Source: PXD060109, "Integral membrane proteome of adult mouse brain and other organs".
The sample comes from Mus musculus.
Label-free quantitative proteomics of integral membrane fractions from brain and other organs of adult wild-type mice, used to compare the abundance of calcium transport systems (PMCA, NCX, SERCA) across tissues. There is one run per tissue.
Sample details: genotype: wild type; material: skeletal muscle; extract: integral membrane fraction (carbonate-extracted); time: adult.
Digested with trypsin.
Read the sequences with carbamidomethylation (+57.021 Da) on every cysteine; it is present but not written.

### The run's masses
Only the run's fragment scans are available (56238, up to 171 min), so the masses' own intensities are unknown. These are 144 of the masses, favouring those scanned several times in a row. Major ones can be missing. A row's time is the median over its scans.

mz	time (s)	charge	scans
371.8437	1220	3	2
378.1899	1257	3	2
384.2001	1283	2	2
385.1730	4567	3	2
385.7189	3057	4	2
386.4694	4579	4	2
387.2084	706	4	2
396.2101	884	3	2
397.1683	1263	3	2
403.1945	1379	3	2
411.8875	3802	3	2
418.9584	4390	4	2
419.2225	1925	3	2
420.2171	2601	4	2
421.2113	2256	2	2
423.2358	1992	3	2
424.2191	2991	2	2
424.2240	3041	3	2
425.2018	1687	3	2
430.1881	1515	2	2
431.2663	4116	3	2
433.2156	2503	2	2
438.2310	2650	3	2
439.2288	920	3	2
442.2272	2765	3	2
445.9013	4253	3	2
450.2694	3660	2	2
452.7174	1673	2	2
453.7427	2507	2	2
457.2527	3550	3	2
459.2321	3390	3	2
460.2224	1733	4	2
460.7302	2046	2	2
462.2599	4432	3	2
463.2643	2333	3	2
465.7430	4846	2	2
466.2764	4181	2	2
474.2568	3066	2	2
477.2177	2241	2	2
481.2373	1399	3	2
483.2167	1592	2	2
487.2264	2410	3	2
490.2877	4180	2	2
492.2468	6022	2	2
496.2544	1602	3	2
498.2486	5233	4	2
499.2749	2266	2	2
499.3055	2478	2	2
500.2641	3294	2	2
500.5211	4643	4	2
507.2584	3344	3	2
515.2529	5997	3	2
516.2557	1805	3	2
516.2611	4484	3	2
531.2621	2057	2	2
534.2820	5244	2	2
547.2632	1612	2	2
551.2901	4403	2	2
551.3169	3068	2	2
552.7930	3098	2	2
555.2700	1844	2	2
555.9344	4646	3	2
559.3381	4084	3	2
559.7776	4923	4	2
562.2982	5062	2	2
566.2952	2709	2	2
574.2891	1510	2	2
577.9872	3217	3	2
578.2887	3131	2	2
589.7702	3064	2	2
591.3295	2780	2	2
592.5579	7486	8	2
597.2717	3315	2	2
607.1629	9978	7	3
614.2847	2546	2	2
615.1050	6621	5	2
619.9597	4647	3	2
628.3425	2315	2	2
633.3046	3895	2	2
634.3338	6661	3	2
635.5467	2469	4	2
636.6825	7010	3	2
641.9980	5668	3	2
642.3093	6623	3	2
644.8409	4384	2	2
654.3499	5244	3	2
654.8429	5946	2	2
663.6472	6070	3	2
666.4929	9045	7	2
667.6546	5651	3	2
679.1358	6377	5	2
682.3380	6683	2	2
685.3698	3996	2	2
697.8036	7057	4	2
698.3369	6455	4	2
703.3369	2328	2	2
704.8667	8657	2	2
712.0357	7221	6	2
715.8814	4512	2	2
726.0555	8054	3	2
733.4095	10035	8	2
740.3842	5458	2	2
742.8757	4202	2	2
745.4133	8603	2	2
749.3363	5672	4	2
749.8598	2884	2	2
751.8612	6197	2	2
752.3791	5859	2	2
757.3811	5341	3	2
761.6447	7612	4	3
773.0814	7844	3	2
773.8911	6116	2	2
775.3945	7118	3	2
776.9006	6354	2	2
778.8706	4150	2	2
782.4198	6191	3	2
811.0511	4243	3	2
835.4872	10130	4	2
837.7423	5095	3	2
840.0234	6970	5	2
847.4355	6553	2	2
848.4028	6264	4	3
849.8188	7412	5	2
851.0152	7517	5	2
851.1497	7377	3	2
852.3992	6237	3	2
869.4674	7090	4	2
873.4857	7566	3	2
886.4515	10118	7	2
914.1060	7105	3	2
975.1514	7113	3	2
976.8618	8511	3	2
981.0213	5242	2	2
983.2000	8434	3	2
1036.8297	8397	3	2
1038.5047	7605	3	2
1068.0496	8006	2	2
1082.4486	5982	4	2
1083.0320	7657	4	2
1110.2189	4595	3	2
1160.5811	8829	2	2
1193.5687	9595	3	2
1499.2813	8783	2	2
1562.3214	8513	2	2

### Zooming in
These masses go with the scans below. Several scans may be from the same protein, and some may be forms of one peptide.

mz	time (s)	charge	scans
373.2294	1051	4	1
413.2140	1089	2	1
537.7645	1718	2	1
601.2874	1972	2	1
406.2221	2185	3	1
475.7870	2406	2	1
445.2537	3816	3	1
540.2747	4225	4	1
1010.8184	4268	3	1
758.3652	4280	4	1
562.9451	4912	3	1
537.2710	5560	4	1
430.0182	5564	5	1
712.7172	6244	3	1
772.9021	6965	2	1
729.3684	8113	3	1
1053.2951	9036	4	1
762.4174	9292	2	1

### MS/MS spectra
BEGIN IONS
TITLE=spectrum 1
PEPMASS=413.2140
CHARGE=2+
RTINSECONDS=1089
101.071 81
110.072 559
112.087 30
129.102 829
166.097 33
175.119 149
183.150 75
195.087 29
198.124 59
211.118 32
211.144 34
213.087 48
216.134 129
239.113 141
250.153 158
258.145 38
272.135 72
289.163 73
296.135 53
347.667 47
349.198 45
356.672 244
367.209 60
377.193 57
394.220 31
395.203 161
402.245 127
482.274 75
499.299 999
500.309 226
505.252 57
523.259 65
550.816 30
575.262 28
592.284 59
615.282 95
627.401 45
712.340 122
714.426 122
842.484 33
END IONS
Ion assignments: Imm-H (110.072) | Imm-R-NH3 (112.087) | y1 (175.119) | a2 (183.150) | b2 (211.144) | y6-H2O 2+ (347.667) | y6 2+ (356.672) | y5 (615.282) | y6 (712.340)
Putative IDs:
1. IPDTHSR [80%]
2. other [20%]
Source protein: Starch-binding domain-containing protein 1 (Stbd1, Q8C7E7), if the peptide is right
Apparently also in the isolation window: HTGVQSKPINR [z=3] - b2 (239.113) | y2 (289.163) | b3 (296.135) | b4 (395.203) | y3 (402.245) | y4 (499.299) | b5 (523.259) | y6 (714.426) | y7 (842.484)

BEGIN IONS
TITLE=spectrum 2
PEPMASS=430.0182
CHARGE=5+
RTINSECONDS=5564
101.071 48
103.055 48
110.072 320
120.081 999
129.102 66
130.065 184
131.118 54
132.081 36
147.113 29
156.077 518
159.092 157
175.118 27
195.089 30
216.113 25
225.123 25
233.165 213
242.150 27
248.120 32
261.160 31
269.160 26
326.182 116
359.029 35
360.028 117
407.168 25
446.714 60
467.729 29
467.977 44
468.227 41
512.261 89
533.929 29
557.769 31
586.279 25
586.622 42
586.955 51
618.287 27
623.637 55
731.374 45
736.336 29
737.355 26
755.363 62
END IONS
Ion assignments: Imm-Q (101.071) | Imm-H (110.072) | Imm-F (120.081) | y1 (156.077) | Imm-W (159.092) | int(GH) (195.089) | a2 (233.165) | int(LQ) (242.150) | b2 (261.160) | y2 (269.160) | y3 (326.182) | y7 2+ (446.714) | y4 (512.261) | y13 3+ (533.929) | y15 3+ (586.622) | y15 3+ isotope (586.955) | y6 (755.363)
Putative IDs:
1. FLQTGHEDKVVHGWWGIH [99%]
Source protein: Starch-binding domain-containing protein 1 (Stbd1, Q8C7E7)

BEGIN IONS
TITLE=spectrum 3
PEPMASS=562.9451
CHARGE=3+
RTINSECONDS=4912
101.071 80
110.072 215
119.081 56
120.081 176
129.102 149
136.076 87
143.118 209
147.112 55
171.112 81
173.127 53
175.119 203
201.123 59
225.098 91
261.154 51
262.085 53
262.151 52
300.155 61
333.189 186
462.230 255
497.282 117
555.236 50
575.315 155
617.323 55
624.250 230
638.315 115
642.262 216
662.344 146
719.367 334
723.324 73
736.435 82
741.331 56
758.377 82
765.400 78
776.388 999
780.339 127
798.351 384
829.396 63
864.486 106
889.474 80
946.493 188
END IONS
Ion assignments: Imm-H (110.072) | int(GL-CO) (143.118) | int(GL) (171.112) | int(SL-CO) (173.127) | y1 (175.119) | int(SL) (201.123) | b2 (225.098) | y2 (262.151) | y3 (333.189) | y4 (462.230) | b5 (555.236) | y5 (575.315) | b6-H2O (624.250) | b6 (642.262) | y6 (662.344) | y7 (719.367) | b7-H2O (723.324) | b7 (741.331) | y8-H2O (758.377) | y8 (776.388) | b8-H2O (780.339) | b8 (798.351) | y9 (889.474) | y10 (946.493)
Putative IDs:
1. HSSWGSVGLGGSLEASR [99%]
Source protein: Starch-binding domain-containing protein 1 (Stbd1, Q8C7E7)

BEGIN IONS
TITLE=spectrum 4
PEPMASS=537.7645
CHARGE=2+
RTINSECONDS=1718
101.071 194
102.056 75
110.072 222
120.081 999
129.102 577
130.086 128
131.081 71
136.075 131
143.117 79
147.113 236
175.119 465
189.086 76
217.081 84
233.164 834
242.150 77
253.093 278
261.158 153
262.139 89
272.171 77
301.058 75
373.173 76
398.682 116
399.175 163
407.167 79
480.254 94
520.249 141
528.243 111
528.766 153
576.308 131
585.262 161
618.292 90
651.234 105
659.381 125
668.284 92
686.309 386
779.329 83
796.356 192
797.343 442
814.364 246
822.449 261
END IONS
Ion assignments: Imm-Q (101.071) | Imm-E (102.056) | Imm-H (110.072) | Imm-F (120.081) | y1-H2O (129.102) | y1-NH3 (130.086) | y1 (147.113) | a2 (233.164) | int(LQ) (242.150) | b2 (261.158) | y2 (262.139) | y3-H2O (373.173) | b7-NH3 2+ (398.682) | y7-NH3 2+ (399.175) | y4 (528.243) | y5 (585.262) | y6 (686.309) | b7-NH3 (796.356) | y7-NH3 (797.343) | y7 (814.364)
Putative IDs:
1. FLQTGHEDK [99%]
Source protein: Starch-binding domain-containing protein 1 (Stbd1, Q8C7E7)

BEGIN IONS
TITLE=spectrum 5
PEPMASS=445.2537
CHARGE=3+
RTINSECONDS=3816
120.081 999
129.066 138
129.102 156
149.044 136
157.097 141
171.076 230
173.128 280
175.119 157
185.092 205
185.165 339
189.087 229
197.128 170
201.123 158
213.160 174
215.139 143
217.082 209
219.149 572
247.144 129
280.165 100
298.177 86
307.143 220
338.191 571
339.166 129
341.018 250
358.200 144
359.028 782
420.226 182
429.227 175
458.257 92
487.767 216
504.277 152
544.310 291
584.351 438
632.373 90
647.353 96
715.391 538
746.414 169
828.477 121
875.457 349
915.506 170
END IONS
Ion assignments: Imm-F (120.081) | y1 (175.119) | a2 (219.149) | b2 (247.144) | y7-H2O 2+ (429.227) | int(KEVT) (458.257) | y8 2+ (487.767) | y4 (504.277) | y9 2+ (544.310) | y5 (632.373) | y6 (746.414) | y7 (875.457)
Putative IDs:
1. FVLVENKEVTR [99%]
Source protein: Starch-binding domain-containing protein 1 (Stbd1, Q8C7E7)

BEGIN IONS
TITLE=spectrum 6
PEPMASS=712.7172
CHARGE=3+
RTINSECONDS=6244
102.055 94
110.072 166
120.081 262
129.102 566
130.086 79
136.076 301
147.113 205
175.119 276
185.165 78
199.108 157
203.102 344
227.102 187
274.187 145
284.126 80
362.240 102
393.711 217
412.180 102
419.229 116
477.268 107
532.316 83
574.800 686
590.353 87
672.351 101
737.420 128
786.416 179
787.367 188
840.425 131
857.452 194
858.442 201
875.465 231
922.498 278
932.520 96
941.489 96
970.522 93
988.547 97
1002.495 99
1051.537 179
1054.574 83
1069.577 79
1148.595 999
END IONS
Ion assignments: Imm-E (102.055) | Imm-F (120.081) | y1-H2O (129.102) | y1-NH3 (130.086) | Imm-Y (136.076) | y1 (147.113) | int(PE-CO) (199.108) | int(PE) (227.102) | int(PEG) (284.126) | y3 (362.240) | b7-H2O 2+ (393.711) | int(PEGQ) (412.180) | y4 (477.268) | b4 (532.316) | y10 2+ (574.800) | y5 (590.353) | y6 (737.420) | b7-H2O (786.416) | b8-H2O (857.452) | b8-NH3 (858.442) | b8 (875.465) | y8 (922.498) | b9 (988.547) | y9 (1051.537) | y10 (1148.595)
Putative IDs:
1. YRVLNASAIPEGQFIDSKK [99%]
Source protein: Myosin-3 (Myh3, P13541)

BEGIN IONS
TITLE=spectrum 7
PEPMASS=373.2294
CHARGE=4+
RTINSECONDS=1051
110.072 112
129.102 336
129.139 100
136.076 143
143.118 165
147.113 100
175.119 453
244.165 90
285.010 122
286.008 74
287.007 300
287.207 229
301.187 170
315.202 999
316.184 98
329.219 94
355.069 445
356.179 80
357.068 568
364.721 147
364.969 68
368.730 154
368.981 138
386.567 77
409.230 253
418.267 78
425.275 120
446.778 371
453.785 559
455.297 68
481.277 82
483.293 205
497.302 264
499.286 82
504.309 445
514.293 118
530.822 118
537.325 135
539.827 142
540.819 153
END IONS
Ion assignments: no assignments
Putative IDs: no reliable match

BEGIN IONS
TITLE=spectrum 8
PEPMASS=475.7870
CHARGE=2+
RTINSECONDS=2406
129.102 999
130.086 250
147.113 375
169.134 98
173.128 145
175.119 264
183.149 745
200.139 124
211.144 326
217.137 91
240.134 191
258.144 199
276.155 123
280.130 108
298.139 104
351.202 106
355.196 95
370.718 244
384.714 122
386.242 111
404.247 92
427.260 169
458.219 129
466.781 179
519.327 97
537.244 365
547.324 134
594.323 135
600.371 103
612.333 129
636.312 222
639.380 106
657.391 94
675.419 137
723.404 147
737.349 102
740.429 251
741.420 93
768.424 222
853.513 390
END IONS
Ion assignments: y1-H2O (129.102) | y1-NH3 (130.086) | y1 (147.113) | b2 (200.139) | y4-H2O (386.242) | y4 (404.247) | precursor-H2O 2+ (466.781) | a5 (519.327) | b5 (547.324)
Putative IDs:
1. KAYLAGSIK [45%]
2. PLGSHRRK [20%]
3. other [35%]
The fragments do not clearly separate these candidates.
Source protein: DENN domain-containing protein 10 (Dennd10, Q9D8N2), if the peptide is right

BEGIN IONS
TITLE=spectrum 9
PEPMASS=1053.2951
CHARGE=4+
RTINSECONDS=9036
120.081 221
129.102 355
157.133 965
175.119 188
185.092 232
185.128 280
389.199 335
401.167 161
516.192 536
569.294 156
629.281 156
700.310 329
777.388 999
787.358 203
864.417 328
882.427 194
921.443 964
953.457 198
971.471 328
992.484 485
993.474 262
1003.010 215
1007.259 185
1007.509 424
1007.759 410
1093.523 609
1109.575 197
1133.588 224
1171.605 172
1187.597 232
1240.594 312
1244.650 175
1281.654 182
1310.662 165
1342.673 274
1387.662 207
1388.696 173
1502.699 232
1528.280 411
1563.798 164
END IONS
Ion assignments: Imm-F (120.081) | a2 (157.133) | y1 (175.119) | int(PS) (185.092) | b2 (185.128) | y7 2+ (389.199) | int(PSSE) (401.167) | int(PSSED) (516.192) | int(PDLDK) (569.294) | int(PSSEDL) (629.281) | b7 (700.310) | y7 (777.388) | y8 (864.417) | y9 (921.443) | b10-H2O (953.457) | b10 (971.471) | y10 (992.484) | y38 4+ (1007.259) | y38 4+ isotope (1007.509) | y38 4+ 2nd isotope (1007.759) | y11 (1093.523) | y31 3+ (1109.575) | y22 2+ (1187.597) | y12 (1240.594) | y38 3+ (1342.673) | y13 (1387.662) | y14 (1502.699) | y28 2+ (1528.280) | y29 2+ (1563.798)
Putative IDs:
1. ALPSSEDLASLAPDLDKITESLSLLKDFFTAGSPGETAFR [90%]
Source protein: Dynamin-like GTPase OPA1, mitochondrial (Opa1, P58281)

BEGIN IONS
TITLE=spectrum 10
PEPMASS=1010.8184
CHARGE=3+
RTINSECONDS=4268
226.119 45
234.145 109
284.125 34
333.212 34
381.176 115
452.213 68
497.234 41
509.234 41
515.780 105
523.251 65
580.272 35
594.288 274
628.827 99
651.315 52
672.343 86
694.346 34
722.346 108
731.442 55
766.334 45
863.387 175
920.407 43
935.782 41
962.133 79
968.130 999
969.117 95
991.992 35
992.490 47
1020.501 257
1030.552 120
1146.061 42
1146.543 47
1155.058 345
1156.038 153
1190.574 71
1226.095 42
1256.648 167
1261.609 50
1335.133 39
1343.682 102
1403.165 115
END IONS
Ion assignments: b3 (226.119) | y2 (234.145) | int(PGE) (284.125) | y3 (333.212) | int(PPGE) (381.176) | int(PPGEA) (452.213) | int(PGEAAA) (497.234) | b6 (509.234) | y9 2+ (515.780) | int(PPGEAA) (523.251) | b7 (580.272) | y11 2+ (628.827) | b8 (651.315) | y12 2+ (672.343) | b9 (722.346) | y6 (731.442) | y31 3+ (935.782) | y32 3+ (968.130) | y21 2+ (991.992) | y21 2+ isotope (992.490) | y22 2+ (1020.501) | y9 (1030.552) | y25-NH3 2+ (1146.543) | y25 2+ (1155.058) | y26 2+ (1190.574) | y27 2+ (1226.095) | y11 (1256.648) | y28 2+ (1261.609) | y12 (1343.682) | y31 2+ (1403.165)
Putative IDs:
1. GAPPGEAAAPGDGPGGGGSGGLSPEPSDRELVSK [90%]
Source protein: Starch-binding domain-containing protein 1 (Stbd1, Q8C7E7)

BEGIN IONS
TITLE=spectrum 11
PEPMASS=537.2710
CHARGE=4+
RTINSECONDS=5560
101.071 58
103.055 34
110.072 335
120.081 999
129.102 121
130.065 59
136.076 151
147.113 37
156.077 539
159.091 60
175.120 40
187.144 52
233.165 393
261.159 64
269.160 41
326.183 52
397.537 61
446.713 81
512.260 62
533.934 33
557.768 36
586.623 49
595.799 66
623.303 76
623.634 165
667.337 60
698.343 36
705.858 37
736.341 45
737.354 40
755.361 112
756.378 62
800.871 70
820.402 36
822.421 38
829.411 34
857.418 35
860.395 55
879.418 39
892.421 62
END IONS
The same neutral mass as scan 2, at another charge and at about the same time. Recurring here: that scan's y1, y2, y3, y4, y6, y7 2+, y13 3+ and y15 3+.
Ion assignments: Imm-Q (101.071) | Imm-H (110.072) | Imm-F (120.081) | y1 (156.077) | Imm-W (159.091) | a2 (233.165) | b2 (261.159) | y2 (269.160) | y3 (326.183) | y7 2+ (446.713) | y4 (512.260) | y13 3+ (533.934) | y15 3+ (586.623) | y11 2+ (667.337) | y5 (698.343) | y6 (755.361) | y14-NH3 2+ (820.402) | y15 2+ (879.418) | y7 (892.421)
Putative IDs:
1. FLQTGHEDKVVHGWWGIH [99%]
Source protein: Starch-binding domain-containing protein 1 (Stbd1, Q8C7E7)

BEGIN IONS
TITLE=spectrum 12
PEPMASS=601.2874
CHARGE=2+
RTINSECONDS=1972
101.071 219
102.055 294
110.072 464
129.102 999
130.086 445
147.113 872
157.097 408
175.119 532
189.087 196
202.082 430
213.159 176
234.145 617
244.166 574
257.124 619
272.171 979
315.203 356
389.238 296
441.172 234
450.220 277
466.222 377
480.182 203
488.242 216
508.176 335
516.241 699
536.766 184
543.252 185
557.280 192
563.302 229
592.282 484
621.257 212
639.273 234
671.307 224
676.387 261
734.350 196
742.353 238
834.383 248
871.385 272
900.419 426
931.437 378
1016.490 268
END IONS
Ion assignments: a1 (102.055) | Imm-H (110.072) | y1-H2O (129.102) | y1-NH3 (130.086) | y1 (147.113) | a2 (189.087) | y2 (234.145) | y4 (450.220) | b5-H2O (508.176) | y10 2+ (536.766) | y5 (563.302) | precursor-H2O 2+ (592.282) | b6-H2O (621.257) | b6 (639.273) | y6 (676.387) | b7-H2O (734.350)
Putative IDs:
1. ESN[+0.9840]GHLISESK [95%]
Source protein: Starch-binding domain-containing protein 1 (Stbd1, Q8C7E7)

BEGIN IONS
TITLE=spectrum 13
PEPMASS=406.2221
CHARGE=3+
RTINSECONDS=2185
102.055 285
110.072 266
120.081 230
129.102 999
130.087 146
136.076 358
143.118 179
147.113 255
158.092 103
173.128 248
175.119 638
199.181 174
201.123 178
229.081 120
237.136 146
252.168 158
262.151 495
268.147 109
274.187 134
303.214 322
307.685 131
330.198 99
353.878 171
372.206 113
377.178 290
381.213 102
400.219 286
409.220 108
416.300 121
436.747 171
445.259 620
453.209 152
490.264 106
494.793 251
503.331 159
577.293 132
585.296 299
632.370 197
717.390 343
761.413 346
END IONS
Ion assignments: Imm-E (102.055) | y1-NH3 (158.092) | int(SI-CO) (173.128) | y1 (175.119) | int(SI) (201.123) | b2 (229.081) | y4 2+ (252.168) | y2 (303.214) | y5-H2O 2+ (307.685) | y8 3+ (330.198) | y9 3+ (353.878) | y6-H2O 2+ (372.206) | y6 2+ (381.213) | precursor-H2O 3+ (400.219) | y3 (416.300) | y7-NH3 2+ (436.747) | y7 2+ (445.259) | y8 2+ (494.793) | y4 (503.331) | b5 (585.296) | y5 (632.370) | y6 (761.413)
Putative IDs:
1. [+27.9949]-EAVKEESIKR [85%]
2. other [15%]
Source protein: Dynamin-like GTPase OPA1, mitochondrial (Opa1, P58281)

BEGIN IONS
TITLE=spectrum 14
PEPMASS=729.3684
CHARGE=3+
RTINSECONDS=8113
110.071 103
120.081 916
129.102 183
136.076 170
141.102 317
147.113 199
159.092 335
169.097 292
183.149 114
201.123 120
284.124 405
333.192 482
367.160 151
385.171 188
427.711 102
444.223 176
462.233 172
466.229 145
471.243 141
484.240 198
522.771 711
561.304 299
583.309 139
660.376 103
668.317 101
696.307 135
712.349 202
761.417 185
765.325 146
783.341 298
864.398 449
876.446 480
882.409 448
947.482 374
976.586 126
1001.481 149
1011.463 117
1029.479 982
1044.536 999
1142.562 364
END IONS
Ion assignments: Imm-H (110.071) | Imm-F (120.081) | y1-H2O (129.102) | int(PA-CO) (141.102) | y1 (147.113) | Imm-W (159.092) | int(PA) (169.097) | int(TV) (201.123) | int(PAD) (284.124) | y2 (333.192) | int(PADT) (385.171) | y3-H2O (444.223) | y3 (462.233) | int(PADTV) (484.240) | y9 2+ (522.771) | y4 (561.304) | int(PADTVV) (583.309) | y5 (660.376) | a6 (668.317) | b6 (696.307) | y6 (761.417) | b7-H2O (765.325) | b7 (783.341) | b8-H2O (864.398) | y7 (876.446) | b8 (882.409) | y8 (947.482) | a9 (1001.481) | b9-H2O (1011.463) | b9 (1029.479) | y9 (1044.536) | b10 (1142.562)
Putative IDs:
1. DGLWSHSVFLPADTVVEWK [99%]
Source protein: Starch-binding domain-containing protein 1 (Stbd1, Q8C7E7)

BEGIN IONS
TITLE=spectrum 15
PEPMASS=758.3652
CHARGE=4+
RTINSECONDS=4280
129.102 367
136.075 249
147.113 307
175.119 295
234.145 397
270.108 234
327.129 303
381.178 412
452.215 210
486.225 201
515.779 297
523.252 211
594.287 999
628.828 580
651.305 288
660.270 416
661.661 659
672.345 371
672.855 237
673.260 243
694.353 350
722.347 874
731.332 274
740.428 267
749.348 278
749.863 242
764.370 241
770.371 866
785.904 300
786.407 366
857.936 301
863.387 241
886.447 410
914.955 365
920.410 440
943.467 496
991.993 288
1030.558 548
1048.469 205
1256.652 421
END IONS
The same neutral mass as scan 10, at another charge and at about the same time. The peaks in common include scan 10's b9, y2, y9, y9 2+, y11, y11 2+, y12 2+ and y21 2+.
Ion assignments: y1-H2O (129.102) | y1 (147.113) | y2 (234.145) | int(PGD) (270.108) | int(PGDG) (327.129) | int(PPGE) (381.178) | int(PPGEA) (452.215) | y9 2+ (515.779) | int(PPGEAA) (523.252) | y11 2+ (628.828) | b8 (651.305) | y21 3+ (661.661) | y12 2+ (672.345) | a9 (694.353) | b9 (722.347) | y25 3+ (770.371) | y15 2+ (785.904) | y15 2+ isotope (786.407) | y17 2+ (857.936) | y18 2+ (886.447) | y19 2+ (914.955) | y20 2+ (943.467) | y21 2+ (991.993) | y9 (1030.558) | b13 (1048.469) | y11 (1256.652)
Putative IDs:
1. GAPPGEAAAPGDGPGGGGSGGLSPEPSDRELVSK [90%]
Source protein: Starch-binding domain-containing protein 1 (Stbd1, Q8C7E7)

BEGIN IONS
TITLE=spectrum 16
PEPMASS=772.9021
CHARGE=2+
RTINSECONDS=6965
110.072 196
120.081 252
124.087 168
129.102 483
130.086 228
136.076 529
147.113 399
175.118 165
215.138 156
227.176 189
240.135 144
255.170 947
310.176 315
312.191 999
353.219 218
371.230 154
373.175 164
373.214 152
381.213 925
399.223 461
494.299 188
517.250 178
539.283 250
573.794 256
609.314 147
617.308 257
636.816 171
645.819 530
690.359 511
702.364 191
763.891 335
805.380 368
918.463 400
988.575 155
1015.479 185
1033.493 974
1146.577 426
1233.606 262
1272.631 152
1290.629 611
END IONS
Ion assignments: Imm-H (110.072) | y1-H2O (129.102) | y1-NH3 (130.086) | Imm-Y (136.076) | y1 (147.113) | a2 (227.176) | b2 (255.170) | y2 (310.176) | y4 (539.283) | b11-H2O 2+ (609.314) | y11-H2O 2+ (636.816) | y11 2+ (645.819) | y12 2+ (702.364) | precursor-H2O 2+ (763.891) | y11-H2O (1272.631) | y11 (1290.629)
Putative IDs:
1. [+27.9949]-LLASIDIDHTQYK [35%]
2. other [65%]
Source protein: Myosin-3 (Myh3, P13541), if the peptide is right

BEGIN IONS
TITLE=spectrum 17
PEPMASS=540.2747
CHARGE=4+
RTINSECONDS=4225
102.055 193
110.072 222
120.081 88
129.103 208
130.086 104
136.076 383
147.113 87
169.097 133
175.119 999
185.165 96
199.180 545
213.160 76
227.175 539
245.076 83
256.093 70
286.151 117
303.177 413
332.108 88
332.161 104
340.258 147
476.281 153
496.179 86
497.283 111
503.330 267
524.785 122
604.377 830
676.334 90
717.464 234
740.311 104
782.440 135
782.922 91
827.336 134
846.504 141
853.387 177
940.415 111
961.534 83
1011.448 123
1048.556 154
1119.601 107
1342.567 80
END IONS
Ion assignments: Imm-E (102.055) | Imm-H (110.072) | y1-H2O (129.103) | y1-NH3 (130.086) | Imm-Y (136.076) | y1 (147.113) | int(SDE) (332.108) | int(PAY) (332.161) | int(NDEH) (496.179) | y4 (503.330) | y9 2+ (524.785) | y5 (604.377) | y6 (717.464) | y7 (846.504) | y8 (961.534) | y9 (1048.556) | y10 (1119.601)
Putative IDs:
1. VNDEHPAYLASDEITTVRK [90%]
Source protein: Dynamin-like GTPase OPA1, mitochondrial (Opa1, P58281)

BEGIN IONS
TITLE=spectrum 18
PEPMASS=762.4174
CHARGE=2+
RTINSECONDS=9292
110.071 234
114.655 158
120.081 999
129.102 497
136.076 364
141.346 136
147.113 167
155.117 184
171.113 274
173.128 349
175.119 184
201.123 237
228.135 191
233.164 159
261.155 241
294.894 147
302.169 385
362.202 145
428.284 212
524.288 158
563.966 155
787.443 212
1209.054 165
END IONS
Ion assignments: no assignments
Putative IDs: not identified

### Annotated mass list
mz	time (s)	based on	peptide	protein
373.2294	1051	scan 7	not assigned	-
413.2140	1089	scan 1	IPDTHSR (uncertain)	Stbd1, if the peptide is right
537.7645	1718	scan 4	FLQTGHEDK	Stbd1
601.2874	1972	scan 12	ESN[+0.9840]GHLISESK	Stbd1
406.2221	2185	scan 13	[+27.9949]-EAVKEESIKR	Opa1
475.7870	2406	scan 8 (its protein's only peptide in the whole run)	KAYLAGSIK (only a guess)	Dennd10, if the peptide is right (rests on one peptide)
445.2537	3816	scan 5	FVLVENKEVTR	Stbd1
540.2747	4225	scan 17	VNDEHPAYLASDEITTVRK	Opa1
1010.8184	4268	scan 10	GAPPGEAAAPGDGPGGGGSGGLSPEPSDRELVSK	Stbd1
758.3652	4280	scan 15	GAPPGEAAAPGDGPGGGGSGGLSPEPSDRELVSK	Stbd1
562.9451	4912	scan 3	HSSWGSVGLGGSLEASR	Stbd1
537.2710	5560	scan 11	FLQTGHEDKVVHGWWGIH	Stbd1
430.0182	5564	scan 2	FLQTGHEDKVVHGWWGIH	Stbd1
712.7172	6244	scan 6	YRVLNASAIPEGQFIDSKK	Myh3
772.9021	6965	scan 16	[+27.9949]-LLASIDIDHTQYK (only a guess)	Myh3, if the peptide is right
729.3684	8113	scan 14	DGLWSHSVFLPADTVVEWK	Stbd1
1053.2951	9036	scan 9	ALPSSEDLASLAPDLDKITESLSLLKDFFTAGSPGETAFR	Opa1
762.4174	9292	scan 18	not assigned	-

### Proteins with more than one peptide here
- Scans 2, 3, 4, 5, 10, 11, 12, 14 and 15: 7 peptides of Starch-binding domain-containing protein 1 (Stbd1, Q8C7E7). These scans cover residues 42-75, 81-91, 194-210, 284-313 and 321-338 of its 338 residues. Scan 1 may belong here too.
- Scans 9, 13 and 17: 3 peptides of Dynamin-like GTPase OPA1, mitochondrial (Opa1, P58281). These scans cover residues 155-194, 702-711 and 801-819 of its 960 residues.